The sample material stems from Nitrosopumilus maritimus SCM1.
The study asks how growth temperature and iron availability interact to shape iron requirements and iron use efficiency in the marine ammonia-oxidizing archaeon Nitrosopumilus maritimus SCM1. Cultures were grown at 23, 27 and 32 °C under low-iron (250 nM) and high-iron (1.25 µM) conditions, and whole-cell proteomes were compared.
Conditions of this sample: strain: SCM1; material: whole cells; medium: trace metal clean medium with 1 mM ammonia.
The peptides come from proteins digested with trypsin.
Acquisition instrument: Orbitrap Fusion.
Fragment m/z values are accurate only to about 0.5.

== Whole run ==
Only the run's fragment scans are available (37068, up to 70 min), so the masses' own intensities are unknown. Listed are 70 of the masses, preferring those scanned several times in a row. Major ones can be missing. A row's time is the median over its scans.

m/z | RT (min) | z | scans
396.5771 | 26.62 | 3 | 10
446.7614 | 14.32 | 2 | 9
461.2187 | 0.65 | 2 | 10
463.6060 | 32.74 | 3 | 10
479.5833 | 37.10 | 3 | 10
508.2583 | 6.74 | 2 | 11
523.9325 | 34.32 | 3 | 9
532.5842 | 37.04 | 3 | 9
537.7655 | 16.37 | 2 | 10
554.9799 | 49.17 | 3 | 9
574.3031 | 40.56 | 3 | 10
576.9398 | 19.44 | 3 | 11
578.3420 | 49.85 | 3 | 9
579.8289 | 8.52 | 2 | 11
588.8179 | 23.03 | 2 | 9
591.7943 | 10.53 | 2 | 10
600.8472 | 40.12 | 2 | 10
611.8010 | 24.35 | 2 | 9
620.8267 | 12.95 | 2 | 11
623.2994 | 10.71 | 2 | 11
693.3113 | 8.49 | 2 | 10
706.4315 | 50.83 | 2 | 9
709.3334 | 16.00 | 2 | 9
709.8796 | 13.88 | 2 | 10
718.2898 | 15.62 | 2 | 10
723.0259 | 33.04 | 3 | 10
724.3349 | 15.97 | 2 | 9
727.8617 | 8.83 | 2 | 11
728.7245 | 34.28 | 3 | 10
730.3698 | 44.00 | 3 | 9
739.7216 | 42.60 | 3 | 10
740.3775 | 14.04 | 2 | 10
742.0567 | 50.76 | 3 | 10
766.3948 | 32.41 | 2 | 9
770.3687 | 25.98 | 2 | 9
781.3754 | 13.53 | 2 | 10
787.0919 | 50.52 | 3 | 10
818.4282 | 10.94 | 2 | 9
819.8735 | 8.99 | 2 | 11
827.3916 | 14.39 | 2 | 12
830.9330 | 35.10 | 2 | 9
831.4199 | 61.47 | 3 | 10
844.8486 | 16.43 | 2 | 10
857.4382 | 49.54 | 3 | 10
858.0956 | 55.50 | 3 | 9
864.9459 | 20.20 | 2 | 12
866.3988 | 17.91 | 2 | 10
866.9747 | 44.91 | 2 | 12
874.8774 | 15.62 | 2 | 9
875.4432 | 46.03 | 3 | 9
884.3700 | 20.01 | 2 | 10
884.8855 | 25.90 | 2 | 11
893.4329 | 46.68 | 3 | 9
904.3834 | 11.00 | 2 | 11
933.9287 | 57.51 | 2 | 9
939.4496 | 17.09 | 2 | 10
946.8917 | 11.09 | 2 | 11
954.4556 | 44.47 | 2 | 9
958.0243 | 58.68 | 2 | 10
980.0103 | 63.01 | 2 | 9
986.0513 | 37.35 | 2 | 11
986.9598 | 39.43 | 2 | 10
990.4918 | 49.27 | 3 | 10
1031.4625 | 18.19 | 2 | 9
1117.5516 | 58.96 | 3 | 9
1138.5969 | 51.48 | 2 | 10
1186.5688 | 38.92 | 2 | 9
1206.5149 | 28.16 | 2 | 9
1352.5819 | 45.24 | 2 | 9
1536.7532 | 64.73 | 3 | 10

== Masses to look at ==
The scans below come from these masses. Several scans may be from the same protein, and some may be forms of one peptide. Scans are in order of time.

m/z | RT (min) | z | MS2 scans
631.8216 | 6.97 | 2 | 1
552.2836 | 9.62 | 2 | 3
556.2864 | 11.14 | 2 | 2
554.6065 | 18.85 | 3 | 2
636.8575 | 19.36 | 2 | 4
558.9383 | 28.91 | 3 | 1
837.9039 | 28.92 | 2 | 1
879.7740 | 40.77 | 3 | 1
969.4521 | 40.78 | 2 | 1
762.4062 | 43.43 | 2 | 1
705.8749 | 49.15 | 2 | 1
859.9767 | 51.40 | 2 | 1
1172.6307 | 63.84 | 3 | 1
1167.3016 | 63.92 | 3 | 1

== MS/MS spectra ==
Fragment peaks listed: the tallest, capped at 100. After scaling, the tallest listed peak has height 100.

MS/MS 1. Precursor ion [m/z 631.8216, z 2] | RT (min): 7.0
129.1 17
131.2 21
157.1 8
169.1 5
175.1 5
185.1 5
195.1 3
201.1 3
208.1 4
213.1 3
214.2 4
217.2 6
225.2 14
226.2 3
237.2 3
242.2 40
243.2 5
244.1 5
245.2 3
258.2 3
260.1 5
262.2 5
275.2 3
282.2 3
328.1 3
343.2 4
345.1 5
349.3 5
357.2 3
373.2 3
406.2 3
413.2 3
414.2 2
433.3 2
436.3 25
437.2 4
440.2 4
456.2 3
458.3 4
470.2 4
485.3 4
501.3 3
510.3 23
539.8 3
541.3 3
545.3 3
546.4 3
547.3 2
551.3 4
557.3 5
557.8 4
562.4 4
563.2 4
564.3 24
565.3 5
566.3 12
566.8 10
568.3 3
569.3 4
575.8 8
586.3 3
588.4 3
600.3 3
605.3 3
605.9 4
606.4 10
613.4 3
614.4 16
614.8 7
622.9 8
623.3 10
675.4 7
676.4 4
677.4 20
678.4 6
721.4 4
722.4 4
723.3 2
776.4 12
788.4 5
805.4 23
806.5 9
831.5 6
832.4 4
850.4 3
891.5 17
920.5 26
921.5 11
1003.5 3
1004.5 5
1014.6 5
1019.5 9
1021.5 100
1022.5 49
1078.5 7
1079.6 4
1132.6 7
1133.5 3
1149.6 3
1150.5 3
Peak identities:
- 157.1: y1-18
- 175.1: y1
- 214.2: a2
- 225.2: b2-17
- 242.2: b2
- 262.2: y2
- 343.2: b3
- 349.3: y3
- 436.3: y4
- 437.2: y4 13C
- 440.2: b4-18
- 458.3: b4
- 564.3: y5
- 565.3: y5 13C
- 566.3: y10-18^2
- 568.3: b5-18
- 569.3: b5-17
- 586.3: b5
- 622.9: parent-18^2
- 677.4: y6
- 678.4: y6 13C
- 788.4: y7-17
- 805.4: y7
- 806.5: y7 13C
- 920.5: y8
- 921.5: y8 13C
- 1003.5: y9-18
- 1004.5: y9-17
- 1021.5: y9
- 1022.5: y9 13C
- 1132.6: y10-17
- 1133.5: y10-17 13C
- 1149.6: y10
- 1150.5: y10 13C
Top candidate: LQTDQLQSSSR (prob. 99%)

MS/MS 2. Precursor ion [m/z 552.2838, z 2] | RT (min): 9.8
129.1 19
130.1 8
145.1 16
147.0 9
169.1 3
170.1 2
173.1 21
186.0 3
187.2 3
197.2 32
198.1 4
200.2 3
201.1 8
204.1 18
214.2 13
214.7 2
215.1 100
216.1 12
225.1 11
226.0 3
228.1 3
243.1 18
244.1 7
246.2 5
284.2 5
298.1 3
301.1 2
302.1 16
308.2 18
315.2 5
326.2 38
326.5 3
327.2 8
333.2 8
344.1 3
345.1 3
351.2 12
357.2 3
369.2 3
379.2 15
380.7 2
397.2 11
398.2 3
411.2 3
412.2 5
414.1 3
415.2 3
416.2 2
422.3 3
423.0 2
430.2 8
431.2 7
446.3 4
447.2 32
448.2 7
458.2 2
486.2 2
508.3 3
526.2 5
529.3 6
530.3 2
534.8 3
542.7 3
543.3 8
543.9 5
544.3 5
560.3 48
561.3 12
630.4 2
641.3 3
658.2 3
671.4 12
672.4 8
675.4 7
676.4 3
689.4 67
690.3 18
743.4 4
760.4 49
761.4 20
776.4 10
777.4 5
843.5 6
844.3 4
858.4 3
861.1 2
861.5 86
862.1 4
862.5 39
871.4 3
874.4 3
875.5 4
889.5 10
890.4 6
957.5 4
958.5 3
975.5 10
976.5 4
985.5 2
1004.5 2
Peak identities:
- 129.1: y1-18
- 147.0: y1
- 204.1: y2
- 215.1: a2
- 225.1: b2-18
- 243.1: b2
- 315.2: y3-18
- 326.2: b3-18
- 333.2: y3
- 344.1: b3
- 397.2: b4-18
- 415.2: b4
- 430.2: y4-17
- 447.2: y4
- 448.2: y4 13C
- 526.2: b5-18
- 560.3: y5
- 561.3: y5 13C
- 671.4: y6-18
- 689.4: y6
- 690.3: y6 13C
- 760.4: y7
- 761.4: y7 13C
- 843.5: y8-18
- 861.5: y8
Top candidate: EITAEINEGK (prob. 99%)

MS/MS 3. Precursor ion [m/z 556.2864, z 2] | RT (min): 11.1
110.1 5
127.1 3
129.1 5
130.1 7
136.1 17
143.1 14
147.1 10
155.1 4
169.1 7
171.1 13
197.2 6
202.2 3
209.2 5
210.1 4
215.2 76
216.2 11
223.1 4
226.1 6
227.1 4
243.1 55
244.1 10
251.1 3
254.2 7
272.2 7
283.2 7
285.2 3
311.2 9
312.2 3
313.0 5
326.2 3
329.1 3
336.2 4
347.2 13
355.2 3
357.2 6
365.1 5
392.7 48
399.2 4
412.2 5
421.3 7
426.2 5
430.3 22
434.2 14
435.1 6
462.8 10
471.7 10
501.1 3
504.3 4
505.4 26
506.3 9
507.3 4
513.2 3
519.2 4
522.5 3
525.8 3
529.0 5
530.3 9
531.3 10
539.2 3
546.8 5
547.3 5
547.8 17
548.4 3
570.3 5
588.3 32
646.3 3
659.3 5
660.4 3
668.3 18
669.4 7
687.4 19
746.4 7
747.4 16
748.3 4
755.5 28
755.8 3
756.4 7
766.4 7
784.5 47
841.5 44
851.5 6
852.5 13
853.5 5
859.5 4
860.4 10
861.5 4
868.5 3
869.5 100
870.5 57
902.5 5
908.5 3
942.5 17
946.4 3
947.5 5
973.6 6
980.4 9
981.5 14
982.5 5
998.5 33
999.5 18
Peak identities:
- 129.1: y1-18
- 130.1: y1-17
- 136.1: Y immonium
- 147.1: y1
- 215.2: a2
- 243.1: b2
- 347.2: y3
- 357.2: b3
- 426.2: b4-18
- 434.2: y4
- 435.1: y4 13C
- 505.4: y5
- 506.3: y5 13C
- 668.3: y6
- 669.4: y6 13C
- 747.4: b7-18
- 755.5: y7
- 851.5: y8-18
- 852.5: b8 or y8-17
- 869.5: y8
- 870.5: y8 13C
- 947.5: b9-18
- 980.4: y9-18
- 981.5: y9-17
- 982.5: y9-17 13C
- 998.5: y9
- 999.5: y9 13C
Top candidate: LENSYASSLK (prob. 99%)

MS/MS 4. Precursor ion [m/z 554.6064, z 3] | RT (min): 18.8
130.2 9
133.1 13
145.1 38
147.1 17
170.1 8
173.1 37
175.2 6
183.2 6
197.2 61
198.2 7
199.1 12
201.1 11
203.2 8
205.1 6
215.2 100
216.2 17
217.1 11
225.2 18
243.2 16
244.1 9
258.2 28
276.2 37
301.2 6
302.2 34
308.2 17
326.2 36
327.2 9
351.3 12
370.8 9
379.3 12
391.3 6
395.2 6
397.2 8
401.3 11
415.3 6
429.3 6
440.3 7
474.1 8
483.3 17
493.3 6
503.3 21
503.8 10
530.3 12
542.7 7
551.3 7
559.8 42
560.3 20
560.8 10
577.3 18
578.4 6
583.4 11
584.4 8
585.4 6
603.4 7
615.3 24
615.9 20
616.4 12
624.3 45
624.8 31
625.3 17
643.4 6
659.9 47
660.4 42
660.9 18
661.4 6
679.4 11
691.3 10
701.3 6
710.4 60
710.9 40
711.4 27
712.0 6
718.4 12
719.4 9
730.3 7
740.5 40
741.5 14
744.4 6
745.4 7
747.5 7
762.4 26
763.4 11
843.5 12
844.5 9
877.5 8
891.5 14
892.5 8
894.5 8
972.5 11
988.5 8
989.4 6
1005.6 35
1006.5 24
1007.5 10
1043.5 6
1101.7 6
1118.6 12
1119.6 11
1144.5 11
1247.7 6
Against scan 2, the neutral mass is about 558.24 Da heavier. The peaks in common include scan 2's b2, b4 and y1. Shifted by that mass: that scan's y2 to 762.4 (y6 here), y3 to 891.5 (y7 here), y4 to 1005.6 (y8 here), y5 to 1118.6 (y9 here), y6 to 1247.7 (y10 here).
Peak identities:
- 130.2: y1-17
- 147.1: y1
- 215.2: a2
- 225.2: b2-18
- 243.2: b2
- 258.2: y2-18
- 276.2: y2
- 326.2: b3-18
- 391.3: y3
- 397.2: b4-18
- 415.3: b4
- 474.1: y12^3
- 503.3: y8^2
- 559.8: y9^2
- 577.3: y4
- 578.4: y4 13C
- 624.3: y10^2
- 659.9: y11^2
- 710.4: y12^2
- 744.4: y6-18
- 745.4: y6-17
- 762.4: y6
- 763.4: y6 13C
- 891.5: y7
- 892.5: y7 13C
- 1005.6: y8
- 1006.5: y8 13C
- 1101.7: y9-17
- 1118.6: y9
- 1247.7: y10
Top candidate: EITAEINEGKWDEK (prob. 99%)

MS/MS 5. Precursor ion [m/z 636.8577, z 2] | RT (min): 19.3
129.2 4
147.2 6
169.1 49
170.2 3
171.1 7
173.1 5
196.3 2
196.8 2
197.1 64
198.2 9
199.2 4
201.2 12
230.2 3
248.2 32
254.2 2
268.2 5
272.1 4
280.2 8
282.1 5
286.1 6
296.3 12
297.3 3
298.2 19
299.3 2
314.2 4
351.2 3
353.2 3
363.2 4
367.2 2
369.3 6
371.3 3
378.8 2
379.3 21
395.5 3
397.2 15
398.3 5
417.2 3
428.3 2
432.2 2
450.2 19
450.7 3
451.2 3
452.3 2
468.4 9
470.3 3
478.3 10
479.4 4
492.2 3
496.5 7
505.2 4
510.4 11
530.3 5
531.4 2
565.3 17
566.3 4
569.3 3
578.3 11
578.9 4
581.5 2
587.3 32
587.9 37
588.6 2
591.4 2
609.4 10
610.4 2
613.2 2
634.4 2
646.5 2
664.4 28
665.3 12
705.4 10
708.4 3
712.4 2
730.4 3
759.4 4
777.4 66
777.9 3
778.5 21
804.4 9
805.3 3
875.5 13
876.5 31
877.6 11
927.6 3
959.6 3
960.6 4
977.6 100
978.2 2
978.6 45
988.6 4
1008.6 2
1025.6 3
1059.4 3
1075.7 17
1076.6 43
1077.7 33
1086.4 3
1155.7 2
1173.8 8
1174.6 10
Peak identities:
- 129.2: y1-18
- 147.2: y1
- 169.1: a2
- 197.1: b2
- 230.2: y2-18
- 248.2: y2
- 268.2: a3
- 296.3: b3
- 363.2: y3
- 369.3: a4
- 379.3: b4-18
- 397.2: b4
- 398.3: b4 13C
- 432.2: y4-18
- 450.2: y4
- 468.4: a5
- 478.3: b5-18
- 496.5: b5
- 565.3: y5
- 566.3: y5 13C
- 578.3: y11-18^2
- 581.5: a6
- 587.3: y11^2
- 591.4: b6-18
- 609.4: b6
- 610.4: b6 13C
- 664.4: y6
- 665.3: y6 13C
- 759.4: y7-18
- 777.4: y7
- 876.5: y8
- 877.6: y8 13C
- 959.6: y9-18
- 960.6: y9-17
- 977.6: y9
- 1025.6: b10
- 1076.6: y10
- 1077.7: y10 13C
- 1155.7: y11-18
- 1173.8: y11
Top candidate: VPVTVIVDSDTK (prob. 99%)

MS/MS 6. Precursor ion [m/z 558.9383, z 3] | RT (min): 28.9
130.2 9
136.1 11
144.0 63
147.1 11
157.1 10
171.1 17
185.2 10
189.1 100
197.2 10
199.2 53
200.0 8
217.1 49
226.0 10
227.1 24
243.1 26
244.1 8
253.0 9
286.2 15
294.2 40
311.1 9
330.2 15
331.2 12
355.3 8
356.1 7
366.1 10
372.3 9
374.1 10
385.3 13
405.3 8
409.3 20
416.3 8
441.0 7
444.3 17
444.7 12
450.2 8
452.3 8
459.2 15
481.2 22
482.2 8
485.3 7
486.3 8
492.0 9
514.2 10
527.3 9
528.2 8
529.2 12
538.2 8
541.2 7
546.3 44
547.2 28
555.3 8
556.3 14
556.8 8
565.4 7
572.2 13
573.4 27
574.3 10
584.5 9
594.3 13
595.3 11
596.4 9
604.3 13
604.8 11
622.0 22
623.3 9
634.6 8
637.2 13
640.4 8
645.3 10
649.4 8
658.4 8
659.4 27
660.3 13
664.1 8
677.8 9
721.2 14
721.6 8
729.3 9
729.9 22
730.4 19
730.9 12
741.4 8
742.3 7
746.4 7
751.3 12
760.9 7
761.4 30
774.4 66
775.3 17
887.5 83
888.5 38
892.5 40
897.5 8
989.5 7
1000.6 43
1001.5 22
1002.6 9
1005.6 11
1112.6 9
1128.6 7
Peak identities:
- 147.1: y1
- 189.1: a2
- 199.2: b2-18
- 217.1: b2
- 286.2: b3-18
- 294.2: y2
- 330.2: y5^2
- 405.3: a4
- 409.3: y3
- 444.3: y7^2
- 529.2: b5-18 or y4-17
- 546.3: y4
- 622.0: y10^2
- 659.4: y5
- 660.3: y5 13C
- 729.9: y12^2
- 774.4: y6
- 775.3: y6 13C
- 887.5: y7
- 888.5: y7 13C
- 1000.6: y8
- 1001.5: y8 13C
- 1128.6: y9
Top candidate: DTSENQILDIHDFK (prob. 99%)

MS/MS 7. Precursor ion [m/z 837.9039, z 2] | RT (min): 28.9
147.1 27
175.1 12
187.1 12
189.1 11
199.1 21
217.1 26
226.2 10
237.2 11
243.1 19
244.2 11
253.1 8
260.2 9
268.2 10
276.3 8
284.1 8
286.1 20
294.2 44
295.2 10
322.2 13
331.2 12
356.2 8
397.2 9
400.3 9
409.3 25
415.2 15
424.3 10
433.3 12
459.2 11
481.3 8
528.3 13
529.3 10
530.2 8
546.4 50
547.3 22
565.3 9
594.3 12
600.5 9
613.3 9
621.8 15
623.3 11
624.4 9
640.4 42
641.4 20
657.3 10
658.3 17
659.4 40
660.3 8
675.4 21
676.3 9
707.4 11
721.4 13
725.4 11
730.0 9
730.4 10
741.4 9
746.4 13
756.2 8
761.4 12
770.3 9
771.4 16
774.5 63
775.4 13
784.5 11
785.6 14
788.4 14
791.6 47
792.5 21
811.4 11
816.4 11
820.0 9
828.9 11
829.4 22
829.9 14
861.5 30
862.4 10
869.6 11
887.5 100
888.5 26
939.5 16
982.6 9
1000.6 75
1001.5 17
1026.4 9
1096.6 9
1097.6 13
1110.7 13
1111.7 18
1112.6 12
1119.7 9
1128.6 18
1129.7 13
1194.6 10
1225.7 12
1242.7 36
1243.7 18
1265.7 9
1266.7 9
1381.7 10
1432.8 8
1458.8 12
The same neutral mass as scan 6, in a different charge state and at about the same time. Recurring here: that scan's y4, y5, y6, y7, y8, y9, y10^2 and y12^2.
Peak identities:
- 147.1: y1
- 189.1: a2
- 199.1: b2-18
- 217.1: b2
- 276.3: y2-18 or a3
- 286.1: b3-18
- 294.2: y2
- 409.3: y3
- 415.2: b4-18
- 433.3: b4
- 528.3: y4-18
- 546.4: y4
- 621.8: y10^2
- 657.3: b6-18
- 658.3: b6-17
- 659.4: y5
- 660.3: y5 13C
- 675.4: b6
- 676.3: b6 13C
- 730.0: y12^2
- 770.3: b7-18
- 771.4: b7-17
- 774.5: y6
- 775.4: y6 13C
- 788.4: b7
- 828.9: parent-18^2
- 887.5: y7
- 888.5: y7 13C
- 982.6: y8-18
- 1000.6: y8
- 1001.5: y8 13C
- 1110.7: y9-18
- 1111.7: y9-17 or b10-18
- 1128.6: y9
- 1225.7: y10-17
- 1242.7: y10
- 1243.7: y10 13C
- 1266.7: b11
- 1381.7: b12
- 1458.8: y12
Top candidate: DTSENQILDIHDFK (prob. 99%)

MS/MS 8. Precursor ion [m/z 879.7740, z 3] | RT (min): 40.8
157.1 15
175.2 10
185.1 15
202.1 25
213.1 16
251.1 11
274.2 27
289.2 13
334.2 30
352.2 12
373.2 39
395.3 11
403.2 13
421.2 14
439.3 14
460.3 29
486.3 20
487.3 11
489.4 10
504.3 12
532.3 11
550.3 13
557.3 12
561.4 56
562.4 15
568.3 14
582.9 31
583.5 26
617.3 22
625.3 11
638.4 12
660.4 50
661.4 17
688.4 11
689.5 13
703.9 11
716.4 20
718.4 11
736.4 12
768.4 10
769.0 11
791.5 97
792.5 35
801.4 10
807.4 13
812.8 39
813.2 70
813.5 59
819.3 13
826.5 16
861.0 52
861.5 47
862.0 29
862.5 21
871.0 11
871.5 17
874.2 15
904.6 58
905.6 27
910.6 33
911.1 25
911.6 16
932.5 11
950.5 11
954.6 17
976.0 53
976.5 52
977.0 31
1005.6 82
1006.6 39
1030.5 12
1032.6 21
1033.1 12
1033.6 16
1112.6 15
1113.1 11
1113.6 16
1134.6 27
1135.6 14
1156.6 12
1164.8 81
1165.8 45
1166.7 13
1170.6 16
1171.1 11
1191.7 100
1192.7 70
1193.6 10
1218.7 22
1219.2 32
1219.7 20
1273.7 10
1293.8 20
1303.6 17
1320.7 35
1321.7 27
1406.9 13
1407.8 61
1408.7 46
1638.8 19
Peak identities:
- 185.1: b2-17
- 202.1: b2
- 289.2: y3
- 489.4: y5
- 582.9: y11^2
- 689.5: y7
- 703.9: y13^2
- 768.4: y14^2
- 801.4: b7-17
- 813.2: y22^3
- 826.5: y8
- 861.0: y16^2
- 910.6: y17^2
- 954.6: y9
- 976.0: y18^2
- 1032.6: y19^2
- 1112.6: y20^2
- 1164.8: y11
- 1165.8: y11 13C
- 1218.7: y22^2
- 1293.8: y12
- 1406.9: y13
Top candidate: SNPDC(cam)IMVGQELEPIQHSLSLAAK (prob. 99%)

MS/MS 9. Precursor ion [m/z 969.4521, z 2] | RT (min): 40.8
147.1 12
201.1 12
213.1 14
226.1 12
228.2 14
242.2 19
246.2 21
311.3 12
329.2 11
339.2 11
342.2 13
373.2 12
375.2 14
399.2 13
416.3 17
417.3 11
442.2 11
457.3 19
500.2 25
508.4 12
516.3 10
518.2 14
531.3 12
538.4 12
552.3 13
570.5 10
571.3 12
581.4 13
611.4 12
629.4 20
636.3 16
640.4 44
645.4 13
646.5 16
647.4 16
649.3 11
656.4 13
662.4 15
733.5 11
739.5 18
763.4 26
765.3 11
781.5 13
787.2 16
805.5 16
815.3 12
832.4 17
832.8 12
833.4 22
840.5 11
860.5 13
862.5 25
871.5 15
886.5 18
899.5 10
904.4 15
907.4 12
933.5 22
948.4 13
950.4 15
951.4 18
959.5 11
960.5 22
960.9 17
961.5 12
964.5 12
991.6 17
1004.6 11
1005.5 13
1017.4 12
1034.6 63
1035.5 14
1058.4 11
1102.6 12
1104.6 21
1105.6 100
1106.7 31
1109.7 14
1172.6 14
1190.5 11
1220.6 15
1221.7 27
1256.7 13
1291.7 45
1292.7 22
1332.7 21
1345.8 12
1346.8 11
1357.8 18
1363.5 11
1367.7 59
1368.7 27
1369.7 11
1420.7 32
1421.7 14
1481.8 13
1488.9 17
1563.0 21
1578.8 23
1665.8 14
Peak identities:
- 147.1: y1
- 228.2: y2-18
- 246.2: y2
- 342.2: b5-18
- 399.2: b6-18
- 416.3: y4
- 500.2: b7-18
- 518.2: b7
- 531.3: y5
- 629.4: b8-18
- 645.4: y6-17
- 646.5: y12^2
- 647.4: b8
- 662.4: y6
- 763.4: y7
- 805.5: a9
- 815.3: b9-18
- 833.4: b9 or y16^2
- 862.5: y8
- 886.5: b10-18
- 904.4: b10
- 959.5: y9-18
- 1034.6: y10
- 1035.5: y10 13C
- 1058.4: b12-18
- 1105.6: y11
- 1106.7: y11 13C
- 1291.7: y12
- 1292.7: y12 13C
- 1420.7: y13
- 1421.7: y13 13C
- 1578.8: y15
- 1665.8: y16
Top candidate: GSGASGTEWAGDVTMDAVVK (prob. 99%)

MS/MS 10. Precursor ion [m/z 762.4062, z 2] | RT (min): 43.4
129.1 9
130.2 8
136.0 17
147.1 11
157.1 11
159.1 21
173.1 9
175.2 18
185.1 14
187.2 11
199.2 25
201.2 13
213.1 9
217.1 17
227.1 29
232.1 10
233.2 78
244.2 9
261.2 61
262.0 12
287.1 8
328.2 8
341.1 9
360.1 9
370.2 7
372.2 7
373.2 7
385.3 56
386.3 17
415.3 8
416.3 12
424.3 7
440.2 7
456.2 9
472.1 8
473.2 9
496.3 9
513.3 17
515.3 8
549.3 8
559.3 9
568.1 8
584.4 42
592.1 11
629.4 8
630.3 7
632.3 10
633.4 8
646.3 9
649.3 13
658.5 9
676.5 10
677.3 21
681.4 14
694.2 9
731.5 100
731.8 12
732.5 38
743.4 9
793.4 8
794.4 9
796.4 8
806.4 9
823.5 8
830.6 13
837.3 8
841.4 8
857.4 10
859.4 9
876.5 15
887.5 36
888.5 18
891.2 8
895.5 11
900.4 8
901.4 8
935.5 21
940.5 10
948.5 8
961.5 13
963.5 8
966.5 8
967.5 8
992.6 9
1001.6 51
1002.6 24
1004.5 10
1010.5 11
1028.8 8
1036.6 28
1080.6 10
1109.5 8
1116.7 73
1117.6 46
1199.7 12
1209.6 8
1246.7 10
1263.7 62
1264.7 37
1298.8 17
Peak identities:
- 157.1: y1-18
- 175.2: y1
- 233.2: a2
- 261.2: b2
- 385.3: y3
- 386.3: y3 13C
- 496.3: y4-17
- 513.3: y4
- 584.4: y5
- 677.3: b6-17
- 731.5: y6
- 793.4: b7
- 830.6: y7
- 887.5: y8
- 888.5: y8 13C
- 940.5: b8
- 1001.6: y9
- 1002.6: y9 13C
- 1116.7: y10
- 1117.6: y10 13C
- 1246.7: y11-17
- 1263.7: y11
- 1264.7: y11 13C
Top candidate: FLFDNGVFAQPIR (prob. 99%)

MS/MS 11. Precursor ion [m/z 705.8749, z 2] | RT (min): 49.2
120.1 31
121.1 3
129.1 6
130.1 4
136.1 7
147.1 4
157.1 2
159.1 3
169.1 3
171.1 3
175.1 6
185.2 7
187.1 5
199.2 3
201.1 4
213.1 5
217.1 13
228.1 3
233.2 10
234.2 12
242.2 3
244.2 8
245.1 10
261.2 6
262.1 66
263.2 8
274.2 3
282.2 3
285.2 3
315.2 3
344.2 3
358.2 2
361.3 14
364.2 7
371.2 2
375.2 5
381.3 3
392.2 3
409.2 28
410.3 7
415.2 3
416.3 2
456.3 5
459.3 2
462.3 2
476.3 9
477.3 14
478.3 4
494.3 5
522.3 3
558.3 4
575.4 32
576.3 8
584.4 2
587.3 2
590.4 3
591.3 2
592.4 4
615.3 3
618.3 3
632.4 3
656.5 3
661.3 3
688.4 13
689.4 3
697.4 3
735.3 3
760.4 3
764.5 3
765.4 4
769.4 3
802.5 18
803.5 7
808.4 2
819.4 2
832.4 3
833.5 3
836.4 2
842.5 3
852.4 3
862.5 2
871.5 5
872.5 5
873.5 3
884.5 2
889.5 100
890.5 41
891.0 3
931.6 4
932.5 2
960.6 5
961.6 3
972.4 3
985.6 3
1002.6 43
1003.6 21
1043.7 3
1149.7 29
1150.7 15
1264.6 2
Peak identities:
- 157.1: y1-18
- 175.1: y1
- 234.2: a2
- 244.2: b2-18
- 245.1: b2-17
- 262.1: b2
- 274.2: y2
- 344.2: y3-17
- 361.3: y3
- 381.3: a3
- 392.2: b3-17
- 409.2: b3
- 410.3: b3 13C
- 476.3: y4
- 494.3: a4
- 522.3: b4
- 558.3: y5-17
- 575.4: y5
- 576.3: y5 13C
- 592.4: b5-17
- 688.4: y6
- 689.4: y6 13C
- 802.5: y7
- 803.5: y7 13C
- 819.4: b7-17
- 836.4: b7
- 871.5: y8-18
- 889.5: y8
- 890.5: y8 13C
- 985.6: y9-17
- 1002.6: y9
- 1003.6: y9 13C
- 1149.7: y10
- 1150.7: y10 13C
Top candidate: FNFISNIVDSVR (prob. 99%)

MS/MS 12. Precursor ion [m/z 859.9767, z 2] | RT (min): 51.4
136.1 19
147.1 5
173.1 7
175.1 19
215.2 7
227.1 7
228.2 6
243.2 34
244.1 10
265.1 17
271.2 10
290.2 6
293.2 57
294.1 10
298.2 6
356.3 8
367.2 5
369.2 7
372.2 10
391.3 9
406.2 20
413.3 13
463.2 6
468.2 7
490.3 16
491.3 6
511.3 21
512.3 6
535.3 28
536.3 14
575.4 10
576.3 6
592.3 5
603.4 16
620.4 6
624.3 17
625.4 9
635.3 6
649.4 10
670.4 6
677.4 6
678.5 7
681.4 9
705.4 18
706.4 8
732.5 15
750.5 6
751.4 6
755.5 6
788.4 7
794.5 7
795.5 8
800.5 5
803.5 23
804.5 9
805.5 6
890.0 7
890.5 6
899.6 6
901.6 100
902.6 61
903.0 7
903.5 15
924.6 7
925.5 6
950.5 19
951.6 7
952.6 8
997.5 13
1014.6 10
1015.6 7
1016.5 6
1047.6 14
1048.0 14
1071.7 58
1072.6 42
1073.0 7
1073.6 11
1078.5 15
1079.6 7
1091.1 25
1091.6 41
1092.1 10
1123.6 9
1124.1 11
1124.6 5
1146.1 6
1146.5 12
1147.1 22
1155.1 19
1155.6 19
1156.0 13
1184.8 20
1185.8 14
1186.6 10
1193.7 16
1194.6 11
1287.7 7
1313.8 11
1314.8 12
Peak identities:
- 147.1: y1
- 265.1: a2
- 293.2: b2
- 391.3: y3
- 406.2: b3
- 535.3: b4
- 575.4: y5
- 620.4: a5
- 677.4: a6
- 705.4: b6
- 706.4: b6 13C
- 800.5: b7-18
- 804.5: y8
- 901.6: y9
- 902.6: y9 13C
- 1014.6: y10
- 1015.6: y10 13C
- 1071.7: y11
- 1072.6: y11 13C
- 1184.8: y12
- 1185.8: y12 13C
- 1313.8: y13
Top candidate: YEIEIGIPSAAALIMK (prob. 99%)

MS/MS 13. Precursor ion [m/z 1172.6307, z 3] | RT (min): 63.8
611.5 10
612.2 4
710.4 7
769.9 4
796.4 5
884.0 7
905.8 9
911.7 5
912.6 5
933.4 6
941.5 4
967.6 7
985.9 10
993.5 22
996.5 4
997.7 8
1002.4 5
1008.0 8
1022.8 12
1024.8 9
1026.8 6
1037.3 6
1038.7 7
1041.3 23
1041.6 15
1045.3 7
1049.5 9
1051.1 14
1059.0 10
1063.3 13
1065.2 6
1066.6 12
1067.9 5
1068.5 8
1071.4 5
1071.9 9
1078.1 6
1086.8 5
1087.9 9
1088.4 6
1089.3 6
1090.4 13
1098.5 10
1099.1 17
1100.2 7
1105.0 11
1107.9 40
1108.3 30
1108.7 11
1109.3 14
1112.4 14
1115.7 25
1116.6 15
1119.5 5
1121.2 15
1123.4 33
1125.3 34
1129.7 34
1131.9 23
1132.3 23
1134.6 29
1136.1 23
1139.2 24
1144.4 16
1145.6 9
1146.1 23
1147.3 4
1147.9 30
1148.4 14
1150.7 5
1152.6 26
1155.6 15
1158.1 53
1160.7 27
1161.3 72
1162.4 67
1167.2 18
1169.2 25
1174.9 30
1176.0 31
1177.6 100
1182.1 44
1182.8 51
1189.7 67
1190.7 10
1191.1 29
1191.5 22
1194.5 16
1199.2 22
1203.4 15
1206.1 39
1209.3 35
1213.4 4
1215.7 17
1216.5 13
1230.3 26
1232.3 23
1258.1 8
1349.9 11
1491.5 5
Peak identities:
- 912.6: b11-18
- 1121.2: b26^2
- 1155.6: b14
- 1177.6: b27^2
- 1258.1: y25^2
Top candidate: ISSLVTGGGASAGPPLGPALGPLGVNIM(ox)EVINAINDK (prob. 60%)

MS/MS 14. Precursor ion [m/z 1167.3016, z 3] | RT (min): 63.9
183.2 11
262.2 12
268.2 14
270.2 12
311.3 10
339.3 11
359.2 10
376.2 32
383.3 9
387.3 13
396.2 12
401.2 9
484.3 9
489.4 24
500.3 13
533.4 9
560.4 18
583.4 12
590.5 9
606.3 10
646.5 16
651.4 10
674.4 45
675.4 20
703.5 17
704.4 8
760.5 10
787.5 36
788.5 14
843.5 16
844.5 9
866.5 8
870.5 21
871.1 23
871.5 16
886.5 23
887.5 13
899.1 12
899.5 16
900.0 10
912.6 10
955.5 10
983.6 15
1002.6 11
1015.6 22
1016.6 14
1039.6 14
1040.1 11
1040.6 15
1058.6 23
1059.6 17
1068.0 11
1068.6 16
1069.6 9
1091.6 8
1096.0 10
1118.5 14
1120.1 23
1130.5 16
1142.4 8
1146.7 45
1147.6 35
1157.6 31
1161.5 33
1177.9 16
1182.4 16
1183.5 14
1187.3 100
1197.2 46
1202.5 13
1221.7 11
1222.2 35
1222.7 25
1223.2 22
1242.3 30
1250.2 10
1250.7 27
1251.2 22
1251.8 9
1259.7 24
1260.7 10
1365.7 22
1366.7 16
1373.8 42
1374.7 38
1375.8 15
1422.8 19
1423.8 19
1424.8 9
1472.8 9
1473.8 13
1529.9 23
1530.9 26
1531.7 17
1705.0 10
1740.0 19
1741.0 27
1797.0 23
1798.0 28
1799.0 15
Peak identities:
- 183.2: b2-18
- 262.2: y2
- 270.2: b3-18
- 359.2: y3-17
- 376.2: y3
- 383.3: b4-18
- 489.4: y4
- 500.3: b5
- 560.4: y5
- 583.4: b6-18
- 674.4: y6
- 675.4: y6 13C
- 760.5: b18^2
- 787.5: y7
- 788.5: y7 13C
- 843.5: b10
- 844.5: b10 13C
- 870.5: y16^2
- 886.5: y8
- 887.5: y8 13C
- 899.1: y17^2
- 955.5: y18^2
- 983.6: b12-18
- 1015.6: y9
- 1016.6: y9 13C
- 1039.6: y20^2
- 1040.6: b13-18
- 1058.6: b13
- 1059.6: b13 13C
- 1068.6: y21^2
- 1146.7: y10
- 1147.6: y10 13C
- 1161.5: parent-18^3
- 1177.9: b27^2
- 1221.7: y24^2
- 1250.2: y25^2
- 1259.7: y11
- 1260.7: y11 13C
- 1365.7: b16
- 1366.7: b16 13C
- 1373.8: y12
- 1374.7: y12 13C
- 1422.8: b17
- 1423.8: b17 13C
- 1472.8: y13
- 1529.9: y14
- 1530.9: y14 13C
- 1740.0: y16
- 1797.0: y17
- 1798.0: y17 13C
Top candidate: ISSLVTGGGASAGPPLGPALGPLGVNIMEVINAINDK (prob. 99%)

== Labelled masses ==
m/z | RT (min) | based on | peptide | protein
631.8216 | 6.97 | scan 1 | LQTDQLQSSSR | 8-amino-7-oxononanoate synthase (A9A5K4)
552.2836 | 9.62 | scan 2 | EITAEINEGK | rpl11
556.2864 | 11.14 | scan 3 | LENSYASSLK | rpl11
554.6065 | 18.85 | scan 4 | EITAEINEGKWDEK | rpl11
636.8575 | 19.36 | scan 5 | VPVTVIVDSDTK | rpl11
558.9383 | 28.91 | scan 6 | DTSENQILDIHDFK | UDP-N-acetylglucosamine 2-epimerase domain-containing protein (A9A1S6)
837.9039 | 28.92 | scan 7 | DTSENQILDIHDFK | UDP-N-acetylglucosamine 2-epimerase domain-containing protein (A9A1S6)
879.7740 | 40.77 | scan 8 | SNPDC(cam)IMVGQELEPIQHSLSLAAK | UDP-N-acetylglucosamine 2-epimerase domain-containing protein (A9A1S6)
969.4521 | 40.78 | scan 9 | GSGASGTEWAGDVTMDAVVK | rpl11
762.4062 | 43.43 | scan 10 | FLFDNGVFAQPIR | 8-amino-7-oxononanoate synthase (A9A5K4)
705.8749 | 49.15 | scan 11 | FNFISNIVDSVR | UDP-N-acetylglucosamine 2-epimerase domain-containing protein (A9A1S6)
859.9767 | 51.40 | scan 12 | YEIEIGIPSAAALIMK | rpl11
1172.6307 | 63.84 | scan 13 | ISSLVTGGGASAGPPLGPALGPLGVNIM(ox)EVINAINDK (uncertain) | rpl11, if the peptide is right
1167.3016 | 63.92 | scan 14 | ISSLVTGGGASAGPPLGPALGPLGVNIMEVINAINDK | rpl11

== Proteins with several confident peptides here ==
- Scans 1 and 10: 2 peptides of 8-amino-7-oxononanoate synthase (Nmar_0819, A9A5K4). These scans cover residues 57-67 and 323-335 of its 374 residues.
- Scans 2, 3, 4, 5, 9, 12 and 14: 7 peptides of Large ribosomal subunit protein uL11 (rpl11, A9A582). These scans cover residues 6-42, 51-62, 64-79, 86-105, 111-120 and 144-157 of its 159 residues. Scan 13 may belong here too.
- Scans 6, 7, 8 and 11: 3 peptides of UDP-N-acetylglucosamine 2-epimerase domain-containing protein (Nmar_0147, A9A1S6). These scans cover residues 18-29, 50-63 and 72-95 of its 431 residues.